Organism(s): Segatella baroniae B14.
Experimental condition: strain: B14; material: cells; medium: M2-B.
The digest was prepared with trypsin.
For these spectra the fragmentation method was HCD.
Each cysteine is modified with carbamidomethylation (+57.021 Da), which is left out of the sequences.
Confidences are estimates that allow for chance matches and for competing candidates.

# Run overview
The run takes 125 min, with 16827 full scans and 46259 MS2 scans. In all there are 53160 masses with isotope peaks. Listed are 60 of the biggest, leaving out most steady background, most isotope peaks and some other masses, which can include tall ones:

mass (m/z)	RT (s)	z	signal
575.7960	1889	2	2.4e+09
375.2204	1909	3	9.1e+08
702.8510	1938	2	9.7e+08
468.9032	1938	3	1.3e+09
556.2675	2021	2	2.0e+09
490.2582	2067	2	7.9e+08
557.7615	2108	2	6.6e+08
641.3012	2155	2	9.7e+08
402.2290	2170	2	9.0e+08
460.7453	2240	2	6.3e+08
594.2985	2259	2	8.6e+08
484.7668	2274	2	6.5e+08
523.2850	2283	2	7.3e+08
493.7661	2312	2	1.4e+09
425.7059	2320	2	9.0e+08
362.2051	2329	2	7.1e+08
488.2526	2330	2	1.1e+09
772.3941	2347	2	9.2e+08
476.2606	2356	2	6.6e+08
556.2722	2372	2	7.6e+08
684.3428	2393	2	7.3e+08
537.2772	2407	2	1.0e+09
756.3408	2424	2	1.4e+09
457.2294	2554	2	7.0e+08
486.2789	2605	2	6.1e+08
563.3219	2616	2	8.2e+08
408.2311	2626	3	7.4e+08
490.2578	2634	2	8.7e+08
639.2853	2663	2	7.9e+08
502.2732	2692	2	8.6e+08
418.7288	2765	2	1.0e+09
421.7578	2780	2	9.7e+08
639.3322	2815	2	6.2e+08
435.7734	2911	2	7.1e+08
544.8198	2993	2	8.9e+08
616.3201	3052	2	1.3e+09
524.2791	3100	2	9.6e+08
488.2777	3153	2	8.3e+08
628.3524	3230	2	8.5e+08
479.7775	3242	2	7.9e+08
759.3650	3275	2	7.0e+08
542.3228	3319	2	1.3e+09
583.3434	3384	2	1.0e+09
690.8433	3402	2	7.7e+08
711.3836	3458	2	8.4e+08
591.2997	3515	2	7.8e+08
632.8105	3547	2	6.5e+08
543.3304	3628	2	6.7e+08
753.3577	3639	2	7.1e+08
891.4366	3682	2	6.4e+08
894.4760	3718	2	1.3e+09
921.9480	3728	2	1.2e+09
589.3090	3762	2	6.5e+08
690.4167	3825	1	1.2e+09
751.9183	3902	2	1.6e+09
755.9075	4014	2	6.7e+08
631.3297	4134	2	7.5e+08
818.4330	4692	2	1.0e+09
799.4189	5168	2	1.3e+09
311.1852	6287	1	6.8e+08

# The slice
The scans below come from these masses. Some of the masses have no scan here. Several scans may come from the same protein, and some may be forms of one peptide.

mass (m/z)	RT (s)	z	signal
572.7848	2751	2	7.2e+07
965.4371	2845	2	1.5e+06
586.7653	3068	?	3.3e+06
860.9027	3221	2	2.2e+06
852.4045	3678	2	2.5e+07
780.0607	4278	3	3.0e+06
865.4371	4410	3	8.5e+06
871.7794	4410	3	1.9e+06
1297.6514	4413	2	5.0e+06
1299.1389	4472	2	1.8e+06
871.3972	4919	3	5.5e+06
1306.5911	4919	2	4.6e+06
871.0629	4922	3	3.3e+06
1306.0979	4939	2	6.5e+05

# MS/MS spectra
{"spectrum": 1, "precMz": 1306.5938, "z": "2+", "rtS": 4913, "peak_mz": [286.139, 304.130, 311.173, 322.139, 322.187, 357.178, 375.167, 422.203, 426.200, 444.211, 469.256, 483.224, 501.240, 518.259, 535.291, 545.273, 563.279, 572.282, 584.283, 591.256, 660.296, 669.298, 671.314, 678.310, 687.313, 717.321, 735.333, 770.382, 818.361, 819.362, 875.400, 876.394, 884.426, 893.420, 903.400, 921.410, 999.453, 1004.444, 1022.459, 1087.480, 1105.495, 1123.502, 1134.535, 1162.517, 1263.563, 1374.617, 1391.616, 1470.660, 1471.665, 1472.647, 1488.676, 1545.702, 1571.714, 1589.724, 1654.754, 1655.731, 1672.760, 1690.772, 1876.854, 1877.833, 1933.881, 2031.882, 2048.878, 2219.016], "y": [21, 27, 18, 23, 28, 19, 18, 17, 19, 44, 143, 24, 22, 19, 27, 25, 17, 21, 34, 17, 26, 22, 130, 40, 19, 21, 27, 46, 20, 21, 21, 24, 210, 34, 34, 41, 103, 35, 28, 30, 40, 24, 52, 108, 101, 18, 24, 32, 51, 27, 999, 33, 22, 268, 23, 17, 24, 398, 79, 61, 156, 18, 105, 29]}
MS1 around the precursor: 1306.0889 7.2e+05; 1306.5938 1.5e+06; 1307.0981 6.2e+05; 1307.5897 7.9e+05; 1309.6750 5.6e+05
Ion assignments: {"322.19": "y2", "469.26": "y3", "584.28": "y4", "671.31": "y5", "770.38": "y6", "884.43": "y7", "999.45": "y8", "1162.52": "y9", "1263.56": "y10", "1391.62": "y11", "1488.68": "y12", "1589.72": "y13", "1690.77": "y14", "1876.85": "y15", "1933.88": "y16", "2219.02": "y19", "322.14": "b3", "563.28": "b6", "678.31": "b7", "735.33": "b8", "921.41": "b9", "1022.46": "b10", "1123.50": "b11", "687.31": "y11-H2O++", "1470.66": "y12-H2O", "1571.71": "y13-H2O", "1672.76": "y14-H2O", "2031.88": "y17-NH3", "304.13": "b3-H2O", "375.17": "b4-H2O", "545.27": "b6-H2O", "660.30": "b7-H2O", "717.32": "b8-H2O", "903.40": "b9-H2O", "1004.44": "b10-H2O", "1105.50": "b11-H2O", "535.29": "a6", "893.42": "a9", "286.14": "internal GLD", "357.18": "internal AGLD", "1471.67": "y12-H2O isotope"}
Best candidate: YASAGLDGWTTPQTYDNVSDFFR isolated at M+1
Probability: 99%

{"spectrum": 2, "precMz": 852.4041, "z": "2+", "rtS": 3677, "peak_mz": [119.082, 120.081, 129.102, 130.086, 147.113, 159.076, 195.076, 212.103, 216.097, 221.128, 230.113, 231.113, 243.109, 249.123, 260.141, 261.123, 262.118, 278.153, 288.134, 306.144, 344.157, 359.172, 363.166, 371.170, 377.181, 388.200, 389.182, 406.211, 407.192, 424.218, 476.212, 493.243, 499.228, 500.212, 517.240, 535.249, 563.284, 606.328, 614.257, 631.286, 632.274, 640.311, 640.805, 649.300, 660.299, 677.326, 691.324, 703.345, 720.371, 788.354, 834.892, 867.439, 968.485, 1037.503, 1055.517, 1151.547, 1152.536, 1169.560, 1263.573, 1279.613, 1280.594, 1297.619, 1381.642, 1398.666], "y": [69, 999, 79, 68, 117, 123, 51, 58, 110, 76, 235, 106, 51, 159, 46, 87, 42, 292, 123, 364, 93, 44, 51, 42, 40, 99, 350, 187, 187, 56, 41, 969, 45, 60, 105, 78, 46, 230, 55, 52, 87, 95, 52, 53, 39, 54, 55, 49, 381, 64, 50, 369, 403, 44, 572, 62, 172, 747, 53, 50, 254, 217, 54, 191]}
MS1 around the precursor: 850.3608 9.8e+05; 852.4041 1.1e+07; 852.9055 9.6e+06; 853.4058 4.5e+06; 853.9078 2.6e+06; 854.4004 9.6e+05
Ion assignments: {"147.11": "y1", "278.15": "y2", "406.21": "y3", "493.24": "y4", "606.33": "y5", "720.37": "y6", "867.44": "y7", "968.49": "y8", "1055.52": "y9", "1169.56": "y10", "1297.62": "y11", "1398.67": "y12", "159.08": "b2", "306.14": "b3", "407.19": "b4", "535.25": "b5", "129.10": "y1-H2O", "130.09": "y1-NH3", "260.14": "y2-H2O", "261.12": "y2-NH3", "388.20": "y3-H2O", "476.21": "y4-NH3", "703.35": "y6-NH3", "1037.50": "y9-H2O", "1151.55": "y10-H2O", "1152.54": "y10-NH3", "1279.61": "y11-H2O", "640.31": "y11-H2O++", "640.81": "y11-NH3++", "1381.64": "y12-NH3", "691.32": "y12-NH3++", "288.13": "b3-H2O", "389.18": "b4-H2O", "517.24": "b5-H2O", "631.29": "b6-H2O", "1280.59": "b12-H2O", "212.10": "internal TQ-H2O", "216.10": "internal SQ", "221.13": "internal FT-CO", "230.11": "internal TQ", "231.11": "internal FT-H2O", "243.11": "internal QN", "249.12": "internal FT", "262.12": "internal FN", "344.16": "internal TQN", "359.17": "internal FTQ-H2O", "363.17": "internal TFN", "377.18": "internal FTQ", "120.08": "F immonium"}
Best candidate: TGFTQNSTFNISQMK
Probability: 99%

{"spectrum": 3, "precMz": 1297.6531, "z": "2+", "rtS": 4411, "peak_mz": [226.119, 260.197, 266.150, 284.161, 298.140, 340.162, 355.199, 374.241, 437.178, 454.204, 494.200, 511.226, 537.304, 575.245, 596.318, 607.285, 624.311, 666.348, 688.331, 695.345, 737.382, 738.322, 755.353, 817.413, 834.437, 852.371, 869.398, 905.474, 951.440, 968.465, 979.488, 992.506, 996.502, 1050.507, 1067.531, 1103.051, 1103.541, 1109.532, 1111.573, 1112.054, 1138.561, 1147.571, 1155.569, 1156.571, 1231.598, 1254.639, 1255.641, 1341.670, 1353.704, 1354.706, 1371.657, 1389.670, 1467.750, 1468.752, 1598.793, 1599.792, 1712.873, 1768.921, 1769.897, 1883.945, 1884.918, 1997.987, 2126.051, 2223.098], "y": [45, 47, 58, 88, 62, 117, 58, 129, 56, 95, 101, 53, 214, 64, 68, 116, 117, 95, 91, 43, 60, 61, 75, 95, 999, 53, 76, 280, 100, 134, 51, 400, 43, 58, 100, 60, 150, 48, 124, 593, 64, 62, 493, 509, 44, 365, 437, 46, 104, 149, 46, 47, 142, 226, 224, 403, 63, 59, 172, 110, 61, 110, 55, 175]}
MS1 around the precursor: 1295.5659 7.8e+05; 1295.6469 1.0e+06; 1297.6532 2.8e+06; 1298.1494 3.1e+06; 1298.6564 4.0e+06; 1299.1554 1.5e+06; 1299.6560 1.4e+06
Ion assignments: {"260.20": "y2", "374.24": "y3", "537.30": "y4", "666.35": "y5", "737.38": "y6", "834.44": "y7", "905.47": "y8", "992.51": "y9", "1155.57": "y10", "1254.64": "y11", "1353.70": "y12", "1467.75": "y13", "1598.79": "y14", "817.41": "y7-NH3", "284.16": "b3-H2O", "355.20": "b4-H2O", "979.49": "b11-NH3", "226.12": "internal APG", "298.14": "internal PAE", "340.16": "internal PGAN", "454.20": "internal PGANN", "511.23": "internal PGANNG", "575.25": "internal PAEYN", "688.33": "internal PAEYNL", "1156.57": "y10 isotope", "1255.64": "y11 isotope", "1354.71": "y12 isotope", "1468.75": "y13 isotope", "1599.79": "y14 isotope"}
Best candidate: ITSAPGANNGIMNVVYSAPAEYNLK
Probability: 99%

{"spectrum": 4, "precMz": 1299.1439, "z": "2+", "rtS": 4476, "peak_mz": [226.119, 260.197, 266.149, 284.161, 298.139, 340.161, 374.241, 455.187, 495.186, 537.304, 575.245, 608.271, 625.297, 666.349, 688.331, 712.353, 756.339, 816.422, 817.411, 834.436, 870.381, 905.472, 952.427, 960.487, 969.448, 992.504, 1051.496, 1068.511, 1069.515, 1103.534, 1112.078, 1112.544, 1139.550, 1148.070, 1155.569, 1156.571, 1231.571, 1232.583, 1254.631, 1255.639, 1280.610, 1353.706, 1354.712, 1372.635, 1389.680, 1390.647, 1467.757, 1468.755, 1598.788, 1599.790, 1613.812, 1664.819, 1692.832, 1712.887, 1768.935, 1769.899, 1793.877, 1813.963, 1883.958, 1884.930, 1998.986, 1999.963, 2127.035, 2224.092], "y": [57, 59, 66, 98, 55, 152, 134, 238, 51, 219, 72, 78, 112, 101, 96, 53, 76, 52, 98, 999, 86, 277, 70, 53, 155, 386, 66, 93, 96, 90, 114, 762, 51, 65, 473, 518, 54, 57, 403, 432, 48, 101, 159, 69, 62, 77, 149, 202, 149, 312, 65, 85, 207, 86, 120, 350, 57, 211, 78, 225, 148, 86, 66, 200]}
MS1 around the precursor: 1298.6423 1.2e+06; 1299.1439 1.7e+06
Ion assignments: {"260.20": "y2", "374.24": "y3", "537.30": "y4", "666.35": "y5", "834.44": "y7", "905.47": "y8", "992.50": "y9", "1155.57": "y10", "1254.63": "y11", "1353.71": "y12", "1467.76": "y13", "1598.79": "y14", "816.42": "y7-H2O", "817.41": "y7-NH3", "1103.53": "y21-NH3++", "1232.58": "y24-H2O++", "284.16": "b3-H2O", "226.12": "internal APG", "298.14": "internal PAE", "340.16": "internal PGAN", "455.19": "internal PGANN(deam)", "575.25": "internal PAEYN", "688.33": "internal PAEYNL", "1156.57": "y10 isotope", "1255.64": "y11 isotope", "1354.71": "y12 isotope", "1468.76": "y13 isotope", "1599.79": "y14 isotope"}
Best candidate: ITSAPGANN(deam)GIMNVVYSAPAEYNLK isolated at M+2
Probability: 70%
Could also be: ITSAPGANNGIMN(deam)VVYSAPAEYNLK isolated at M+2 (10%)

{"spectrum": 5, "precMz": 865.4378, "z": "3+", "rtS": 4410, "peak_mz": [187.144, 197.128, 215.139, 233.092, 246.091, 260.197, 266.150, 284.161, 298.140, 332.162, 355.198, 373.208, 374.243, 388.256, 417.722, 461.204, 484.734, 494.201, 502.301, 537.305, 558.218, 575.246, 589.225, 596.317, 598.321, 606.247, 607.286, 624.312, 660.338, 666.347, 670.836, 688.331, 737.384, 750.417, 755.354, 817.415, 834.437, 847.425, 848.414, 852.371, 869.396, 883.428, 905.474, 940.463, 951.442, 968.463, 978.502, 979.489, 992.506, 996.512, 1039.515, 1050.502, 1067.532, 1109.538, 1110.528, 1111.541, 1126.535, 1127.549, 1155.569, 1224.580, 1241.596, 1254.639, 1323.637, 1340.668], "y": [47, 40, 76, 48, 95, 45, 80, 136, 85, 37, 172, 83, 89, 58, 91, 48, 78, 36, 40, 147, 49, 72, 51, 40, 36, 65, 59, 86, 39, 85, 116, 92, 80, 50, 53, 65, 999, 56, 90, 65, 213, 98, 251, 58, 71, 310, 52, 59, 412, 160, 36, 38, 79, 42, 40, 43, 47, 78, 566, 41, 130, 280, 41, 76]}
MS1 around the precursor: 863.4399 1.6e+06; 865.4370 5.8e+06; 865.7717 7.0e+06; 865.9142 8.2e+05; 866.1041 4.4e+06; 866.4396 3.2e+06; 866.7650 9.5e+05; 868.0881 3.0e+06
The same neutral mass as scan 3, at another charge and at about the same time. The peaks in common include that scan's y4, y5, y6, y7, y8, y9, y10 and y11.
Ion assignments: {"260.20": "y2", "374.24": "y3", "537.31": "y4", "666.35": "y5", "737.38": "y6", "834.44": "y7", "417.72": "y7++", "905.47": "y8", "992.51": "y9", "1155.57": "y10", "1254.64": "y11", "1111.54": "y21++", "215.14": "b2", "373.21": "b4", "598.32": "b7", "883.43": "b10", "996.51": "b11", "1127.55": "b12", "1241.60": "b13", "1340.67": "b14", "817.42": "y7-NH3", "197.13": "b2-H2O", "284.16": "b3-H2O", "355.20": "b4-H2O", "978.50": "b11-H2O", "979.49": "b11-NH3", "1109.54": "b12-H2O", "1110.53": "b12-NH3", "1224.58": "b13-NH3", "1323.64": "b14-NH3", "187.14": "a2", "246.09": "internal MN", "298.14": "internal PAE", "461.20": "internal PAEY", "575.25": "internal PAEYN", "688.33": "internal PAEYNL"}
Best candidate: ITSAPGANNGIMNVVYSAPAEYNLK
Probability: 99%

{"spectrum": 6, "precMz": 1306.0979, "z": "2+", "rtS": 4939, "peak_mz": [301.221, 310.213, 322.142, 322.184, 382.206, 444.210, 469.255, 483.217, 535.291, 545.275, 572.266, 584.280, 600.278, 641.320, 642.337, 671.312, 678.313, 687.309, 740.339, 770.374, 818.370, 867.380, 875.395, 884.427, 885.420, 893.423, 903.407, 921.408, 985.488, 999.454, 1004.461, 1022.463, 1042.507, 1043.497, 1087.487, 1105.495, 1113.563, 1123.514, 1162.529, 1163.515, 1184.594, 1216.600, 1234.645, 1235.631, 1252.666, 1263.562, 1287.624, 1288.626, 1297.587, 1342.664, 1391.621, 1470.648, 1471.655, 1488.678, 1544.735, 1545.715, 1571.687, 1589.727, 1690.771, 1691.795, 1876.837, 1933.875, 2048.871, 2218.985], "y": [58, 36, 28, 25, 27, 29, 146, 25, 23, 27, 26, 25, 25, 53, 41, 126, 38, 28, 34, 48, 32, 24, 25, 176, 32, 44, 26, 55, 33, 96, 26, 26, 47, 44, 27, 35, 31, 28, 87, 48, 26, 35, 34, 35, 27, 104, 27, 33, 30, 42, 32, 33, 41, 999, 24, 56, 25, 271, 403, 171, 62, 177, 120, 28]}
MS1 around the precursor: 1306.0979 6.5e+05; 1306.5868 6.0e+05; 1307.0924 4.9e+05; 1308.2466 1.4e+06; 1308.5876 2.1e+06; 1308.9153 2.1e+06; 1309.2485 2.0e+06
Ion assignments: {"322.18": "y2", "469.26": "y3", "584.28": "y4", "671.31": "y5", "770.37": "y6", "884.43": "y7", "999.45": "y8", "1162.53": "y9", "1263.56": "y10", "1391.62": "y11", "1488.68": "y12", "1589.73": "y13", "1690.77": "y14", "1876.84": "y15", "1933.88": "y16", "2048.87": "y17", "2218.99": "y19", "322.14": "b3", "678.31": "b7", "921.41": "b9", "1022.46": "b10", "1123.51": "b11", "687.31": "y11-H2O++", "1470.65": "y12-H2O", "1471.66": "y12-NH3", "1571.69": "y13-H2O", "545.28": "b6-H2O", "903.41": "b9-H2O", "1004.46": "b10-H2O", "1105.50": "b11-H2O", "1297.59": "precursor-NH3++"}
Best candidate: YASAGLDGWTTPQTYDNVSDFFR
Probability: 90%

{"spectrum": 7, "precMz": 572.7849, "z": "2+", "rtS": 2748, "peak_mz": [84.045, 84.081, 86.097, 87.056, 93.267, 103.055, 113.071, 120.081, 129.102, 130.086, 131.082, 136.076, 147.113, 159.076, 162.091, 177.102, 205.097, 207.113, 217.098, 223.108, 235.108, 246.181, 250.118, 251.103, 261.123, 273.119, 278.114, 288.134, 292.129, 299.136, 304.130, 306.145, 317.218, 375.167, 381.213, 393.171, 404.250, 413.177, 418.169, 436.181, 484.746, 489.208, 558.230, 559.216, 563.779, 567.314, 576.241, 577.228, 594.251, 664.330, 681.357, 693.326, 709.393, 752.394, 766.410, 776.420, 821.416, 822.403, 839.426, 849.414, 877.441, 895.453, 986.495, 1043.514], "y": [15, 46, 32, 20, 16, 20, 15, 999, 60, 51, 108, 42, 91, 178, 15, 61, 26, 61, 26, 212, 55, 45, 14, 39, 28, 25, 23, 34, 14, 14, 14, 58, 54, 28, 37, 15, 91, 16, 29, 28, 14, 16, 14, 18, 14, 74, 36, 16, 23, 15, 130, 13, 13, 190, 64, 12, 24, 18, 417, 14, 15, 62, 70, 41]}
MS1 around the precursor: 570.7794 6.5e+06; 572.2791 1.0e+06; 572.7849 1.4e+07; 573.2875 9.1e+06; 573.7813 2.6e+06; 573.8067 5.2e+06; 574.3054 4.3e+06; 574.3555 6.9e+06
Ion assignments: {"147.11": "y1", "246.18": "y2", "317.22": "y3", "404.25": "y4", "567.31": "y5", "681.36": "y6", "752.39": "y7", "839.43": "y8", "986.50": "y9", "1043.51": "y10", "159.08": "b2", "306.15": "b3", "129.10": "y1-H2O", "130.09": "y1-NH3", "664.33": "y6-NH3", "821.42": "y8-H2O", "822.40": "y8-NH3", "484.75": "y9-H2O++", "288.13": "b3-H2O", "375.17": "b4-H2O", "131.08": "a2", "563.78": "precursor-H2O++", "177.10": "internal GF-CO", "205.10": "internal GF", "207.11": "internal FS-CO", "217.10": "internal FS-H2O", "235.11": "internal FS", "250.12": "internal NY-CO", "273.12": "internal SAN", "278.11": "internal NY", "292.13": "internal GFS", "436.18": "internal SANY", "84.08": "K-NH3 immonium", "87.06": "N immonium", "120.08": "F immonium", "136.08": "Y immonium"}
Best candidate: TGFSANYSAVK
Probability: 99%
Another precursor seems to contribute: SYEGGATVSFK [z=2] - b2 251.10, y3 381.21, y7 709.39, y8 766.41, y9 895.45

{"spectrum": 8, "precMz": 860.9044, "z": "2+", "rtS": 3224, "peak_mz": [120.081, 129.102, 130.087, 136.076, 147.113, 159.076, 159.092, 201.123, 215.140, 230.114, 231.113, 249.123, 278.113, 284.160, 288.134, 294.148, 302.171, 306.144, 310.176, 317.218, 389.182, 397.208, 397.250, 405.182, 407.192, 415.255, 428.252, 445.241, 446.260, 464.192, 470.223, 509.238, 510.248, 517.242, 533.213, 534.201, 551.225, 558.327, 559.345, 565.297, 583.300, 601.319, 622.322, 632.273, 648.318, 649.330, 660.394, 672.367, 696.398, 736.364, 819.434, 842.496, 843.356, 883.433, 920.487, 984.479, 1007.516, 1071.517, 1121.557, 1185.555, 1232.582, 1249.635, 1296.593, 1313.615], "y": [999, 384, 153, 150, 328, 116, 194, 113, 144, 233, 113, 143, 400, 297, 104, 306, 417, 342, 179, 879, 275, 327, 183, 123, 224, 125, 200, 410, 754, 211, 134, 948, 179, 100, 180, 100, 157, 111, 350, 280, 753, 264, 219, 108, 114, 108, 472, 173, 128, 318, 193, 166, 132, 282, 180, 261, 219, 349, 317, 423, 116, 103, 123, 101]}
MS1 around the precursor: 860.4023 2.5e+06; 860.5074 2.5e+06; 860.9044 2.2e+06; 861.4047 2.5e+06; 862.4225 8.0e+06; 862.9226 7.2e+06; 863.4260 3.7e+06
Ion assignments: {"147.11": "y1", "294.15": "y2", "509.24": "y4", "622.32": "y5", "736.36": "y6", "883.43": "y7", "984.48": "y8", "1071.52": "y9", "1185.56": "y10", "1313.62": "y11", "159.08": "b2", "306.14": "b3", "407.19": "b4", "129.10": "y1-H2O", "130.09": "y1-NH3", "405.18": "y3-NH3", "445.24": "y4-CH4SO", "558.33": "y5-CH4SO", "672.37": "y6-CH4SO", "819.43": "y7-CH4SO", "920.49": "y8-CH4SO", "1007.52": "y9-CH4SO", "1121.56": "y10-CH4SO", "1296.59": "y11-NH3", "288.13": "b3-H2O", "389.18": "b4-H2O", "517.24": "b5-H2O", "632.27": "b6-NH3", "120.08": "F immonium"}
Best candidate: TGFTQNSTFNISQM(ox)K isolated at M+1
Probability: 99%

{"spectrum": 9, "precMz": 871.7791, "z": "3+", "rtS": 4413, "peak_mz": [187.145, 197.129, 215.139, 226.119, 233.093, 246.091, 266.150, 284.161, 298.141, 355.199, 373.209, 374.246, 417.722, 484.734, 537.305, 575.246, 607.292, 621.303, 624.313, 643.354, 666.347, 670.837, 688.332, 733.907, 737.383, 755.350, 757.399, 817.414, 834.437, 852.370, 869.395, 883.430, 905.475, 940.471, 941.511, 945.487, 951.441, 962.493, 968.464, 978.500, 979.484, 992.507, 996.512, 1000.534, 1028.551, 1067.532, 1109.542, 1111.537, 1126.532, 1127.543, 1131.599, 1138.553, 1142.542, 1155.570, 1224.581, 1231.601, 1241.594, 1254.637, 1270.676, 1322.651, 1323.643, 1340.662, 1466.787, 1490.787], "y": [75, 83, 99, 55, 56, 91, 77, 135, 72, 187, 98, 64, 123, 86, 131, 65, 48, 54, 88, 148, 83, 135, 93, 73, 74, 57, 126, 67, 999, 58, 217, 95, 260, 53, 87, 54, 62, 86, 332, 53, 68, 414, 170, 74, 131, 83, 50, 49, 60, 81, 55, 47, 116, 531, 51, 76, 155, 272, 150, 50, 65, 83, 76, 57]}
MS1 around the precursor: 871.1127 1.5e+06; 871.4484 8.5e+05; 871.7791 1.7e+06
Ion assignments: {"537.31": "y4", "666.35": "y5", "737.38": "y6", "834.44": "y7", "417.72": "y7++", "905.48": "y8", "992.51": "y9", "1155.57": "y10", "1254.64": "y11", "215.14": "b2", "373.21": "b4", "883.43": "b10", "996.51": "b11", "817.41": "y7-NH3", "1138.55": "y10-NH3", "197.13": "b2-H2O", "284.16": "b3-H2O", "355.20": "b4-H2O", "978.50": "b11-H2O", "979.48": "b11-NH3", "1126.53": "b12-NH3", "187.15": "a2", "226.12": "internal APG", "298.14": "internal PAE", "575.25": "internal PAEYN", "688.33": "internal PAEYNL", "1127.54": "b12-NH3 isotope"}
Best candidate: ITSAPGANNGIM(ox)NVVYSAPAEYNLK isolated at M+3
Probability: 85%

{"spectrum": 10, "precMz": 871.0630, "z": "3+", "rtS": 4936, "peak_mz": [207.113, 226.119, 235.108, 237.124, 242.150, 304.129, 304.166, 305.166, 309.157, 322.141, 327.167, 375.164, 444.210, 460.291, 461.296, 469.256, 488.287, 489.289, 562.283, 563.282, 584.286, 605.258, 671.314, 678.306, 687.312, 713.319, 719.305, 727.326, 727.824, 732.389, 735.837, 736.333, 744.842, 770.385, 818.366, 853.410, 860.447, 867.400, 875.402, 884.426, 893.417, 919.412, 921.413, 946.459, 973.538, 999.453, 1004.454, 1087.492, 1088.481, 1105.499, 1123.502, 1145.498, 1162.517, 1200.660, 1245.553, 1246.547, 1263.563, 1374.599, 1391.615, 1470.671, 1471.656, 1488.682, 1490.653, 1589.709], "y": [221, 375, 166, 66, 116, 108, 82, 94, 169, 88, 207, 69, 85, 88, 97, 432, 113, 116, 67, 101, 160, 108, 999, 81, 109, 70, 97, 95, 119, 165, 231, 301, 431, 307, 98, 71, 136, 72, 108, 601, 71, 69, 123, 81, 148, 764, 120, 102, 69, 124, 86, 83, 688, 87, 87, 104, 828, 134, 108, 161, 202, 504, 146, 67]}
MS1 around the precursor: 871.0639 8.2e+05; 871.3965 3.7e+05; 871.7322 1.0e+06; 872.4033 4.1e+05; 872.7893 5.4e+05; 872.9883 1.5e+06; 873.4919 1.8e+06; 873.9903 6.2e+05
The same neutral mass as scan 6, at another charge and at about the same time. Shared peaks include that scan's y6, y7, y8, y9, y10, y11, y12 and y13.
Ion assignments: {"469.26": "y3", "584.29": "y4", "671.31": "y5", "770.39": "y6", "884.43": "y7", "999.45": "y8", "1162.52": "y9", "1263.56": "y10", "1391.62": "y11", "1488.68": "y12", "744.84": "y12++", "1589.71": "y13", "235.11": "b2", "322.14": "b3", "563.28": "b6", "678.31": "b7", "921.41": "b9", "1123.50": "b11", "867.40": "y7-NH3", "1145.50": "y9-NH3", "1245.55": "y10-H2O", "1246.55": "y10-NH3", "1374.60": "y11-NH3", "687.31": "y11-H2O++", "1470.67": "y12-H2O", "1471.66": "y12-NH3", "735.84": "y12-H2O++", "736.33": "y12-NH3++", "304.13": "b3-H2O", "375.16": "b4-H2O", "1004.45": "b10-H2O", "1105.50": "b11-H2O", "207.11": "a2", "893.42": "a9", "226.12": "internal PQ", "242.15": "internal AGL", "309.16": "internal TPQ-H2O", "327.17": "internal TPQ", "605.26": "internal PQTYD", "719.31": "internal PQTYDN"}
Best candidate: YASAGLDGWTTPQTYDNVSDFFR
Probability: 99%

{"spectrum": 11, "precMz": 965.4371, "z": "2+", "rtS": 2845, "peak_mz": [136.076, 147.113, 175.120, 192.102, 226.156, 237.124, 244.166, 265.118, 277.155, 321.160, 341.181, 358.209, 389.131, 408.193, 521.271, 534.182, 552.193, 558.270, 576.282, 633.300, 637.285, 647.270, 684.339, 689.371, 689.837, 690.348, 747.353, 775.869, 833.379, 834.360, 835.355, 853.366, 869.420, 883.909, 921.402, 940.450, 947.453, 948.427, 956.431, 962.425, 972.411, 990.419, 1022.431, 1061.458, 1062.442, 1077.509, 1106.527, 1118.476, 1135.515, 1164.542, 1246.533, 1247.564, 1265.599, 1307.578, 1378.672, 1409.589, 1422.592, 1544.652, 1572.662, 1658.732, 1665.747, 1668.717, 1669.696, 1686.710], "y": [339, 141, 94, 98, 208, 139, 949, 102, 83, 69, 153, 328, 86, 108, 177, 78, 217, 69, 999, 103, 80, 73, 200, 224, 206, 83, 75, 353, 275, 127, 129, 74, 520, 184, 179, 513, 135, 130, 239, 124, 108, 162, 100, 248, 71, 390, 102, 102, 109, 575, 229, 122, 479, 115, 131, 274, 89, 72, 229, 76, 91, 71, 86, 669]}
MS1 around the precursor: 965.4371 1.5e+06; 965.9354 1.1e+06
Ion assignments: {"147.11": "y1", "244.17": "y2", "358.21": "y3", "521.27": "y4", "684.34": "y5", "869.42": "y7", "940.45": "y8", "1077.51": "y9", "1164.54": "y10", "1265.60": "y11", "633.30": "y11++", "1378.67": "y12", "689.84": "y12++", "747.35": "y13++", "775.87": "y14++", "1665.75": "y15", "833.38": "y15++", "883.91": "y16++", "265.12": "b2", "552.19": "b5", "853.37": "b8", "990.42": "b9", "1061.46": "b10", "1118.48": "b11", "1246.53": "b12", "1409.59": "b13", "1572.66": "b14", "1686.71": "b15", "226.16": "y2-H2O", "341.18": "y3-NH3", "1247.56": "y11-H2O", "534.18": "b5-H2O", "647.27": "b6-H2O", "835.36": "b8-H2O", "972.41": "b9-H2O", "1668.72": "b15-H2O", "1669.70": "b15-NH3", "237.12": "a2", "962.43": "a9", "956.43": "precursor-H2O++", "389.13": "internal TN(deam)GD", "136.08": "Y immonium"}
Best candidate: YTN(deam)GDLTSHAGQYYNPK
Probability: 99%

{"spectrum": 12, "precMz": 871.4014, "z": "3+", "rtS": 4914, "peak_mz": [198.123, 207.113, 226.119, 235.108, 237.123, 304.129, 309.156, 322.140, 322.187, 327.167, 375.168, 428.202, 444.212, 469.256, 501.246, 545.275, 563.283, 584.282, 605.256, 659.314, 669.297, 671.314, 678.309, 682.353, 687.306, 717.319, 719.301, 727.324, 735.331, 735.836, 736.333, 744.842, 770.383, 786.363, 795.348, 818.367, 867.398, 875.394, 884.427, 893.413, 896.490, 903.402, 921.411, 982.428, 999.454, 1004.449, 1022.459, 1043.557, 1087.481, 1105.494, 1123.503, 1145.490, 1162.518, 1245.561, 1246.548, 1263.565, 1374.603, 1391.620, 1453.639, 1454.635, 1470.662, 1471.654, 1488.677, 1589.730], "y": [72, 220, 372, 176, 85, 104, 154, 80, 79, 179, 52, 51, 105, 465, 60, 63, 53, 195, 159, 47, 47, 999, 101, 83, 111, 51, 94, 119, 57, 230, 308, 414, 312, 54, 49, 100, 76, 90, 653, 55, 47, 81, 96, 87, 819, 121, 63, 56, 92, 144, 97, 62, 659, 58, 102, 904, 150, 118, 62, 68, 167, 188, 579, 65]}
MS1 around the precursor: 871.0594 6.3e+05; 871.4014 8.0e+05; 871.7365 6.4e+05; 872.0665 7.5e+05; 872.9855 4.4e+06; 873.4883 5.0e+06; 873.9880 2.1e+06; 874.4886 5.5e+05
Ion assignments: {"322.19": "y2", "469.26": "y3", "584.28": "y4", "671.31": "y5", "770.38": "y6", "884.43": "y7", "999.45": "y8", "1162.52": "y9", "1263.57": "y10", "1391.62": "y11", "1488.68": "y12", "744.84": "y12++", "1589.73": "y13", "235.11": "b2", "322.14": "b3", "563.28": "b6", "678.31": "b7", "735.33": "b8", "921.41": "b9", "1022.46": "b10", "1123.50": "b11", "867.40": "y7-NH3", "982.43": "y8-NH3", "1145.49": "y9-NH3", "1245.56": "y10-H2O", "1246.55": "y10-NH3", "1374.60": "y11-NH3", "687.31": "y11-H2O++", "1470.66": "y12-H2O", "1471.65": "y12-NH3", "735.84": "y12-H2O++", "736.33": "y12-NH3++", "786.36": "y13-H2O++", "304.13": "b3-H2O", "375.17": "b4-H2O", "545.28": "b6-H2O", "717.32": "b8-H2O", "903.40": "b9-H2O", "1004.45": "b10-H2O", "1105.49": "b11-H2O", "207.11": "a2", "893.41": "a9", "198.12": "internal PQ-CO", "226.12": "internal PQ", "309.16": "internal TPQ-H2O", "327.17": "internal TPQ", "605.26": "internal PQTYD", "719.30": "internal PQTYDN"}
Best candidate: YASAGLDGWTTPQTYDNVSDFFR isolated at M+1
Probability: 99%

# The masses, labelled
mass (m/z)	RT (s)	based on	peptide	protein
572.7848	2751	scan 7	TGFSANYSAVK	Putative membrane protein (D8DUB4)
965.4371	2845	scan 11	YTN(deam)GDLTSHAGQYYNPK	Putative membrane protein (D8DUB4)
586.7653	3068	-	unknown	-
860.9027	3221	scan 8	TGFTQNSTFNISQM(ox)K isolated at M+1	Putative membrane protein (D8DUB4)
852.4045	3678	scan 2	TGFTQNSTFNISQMK	Putative membrane protein (D8DUB4)
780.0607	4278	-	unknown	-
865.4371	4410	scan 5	ITSAPGANNGIMNVVYSAPAEYNLK	Putative membrane protein (D8DUB4)
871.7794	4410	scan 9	ITSAPGANNGIM(ox)NVVYSAPAEYNLK isolated at M+3	Putative membrane protein (D8DUB4)
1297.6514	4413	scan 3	ITSAPGANNGIMNVVYSAPAEYNLK	Putative membrane protein (D8DUB4)
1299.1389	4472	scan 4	ITSAPGANN(deam)GIMNVVYSAPAEYNLK isolated at M+2 (uncertain)	Putative membrane protein (D8DUB4)
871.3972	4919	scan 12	YASAGLDGWTTPQTYDNVSDFFR isolated at M+1	Putative membrane protein (D8DUB4)
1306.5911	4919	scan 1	YASAGLDGWTTPQTYDNVSDFFR isolated at M+1	Putative membrane protein (D8DUB4)
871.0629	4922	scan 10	YASAGLDGWTTPQTYDNVSDFFR	Putative membrane protein (D8DUB4)
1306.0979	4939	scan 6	YASAGLDGWTTPQTYDNVSDFFR	Putative membrane protein (D8DUB4)

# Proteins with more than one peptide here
- Scans 1, 2, 3, 4, 5, 6, 7, 8, 9, 10, 11 and 12: 5 peptides of Putative membrane protein (PBR_2390, D8DUB4, Segatella baroniae). These scans cover residues 313-367 and 409-444 of its 1053 residues.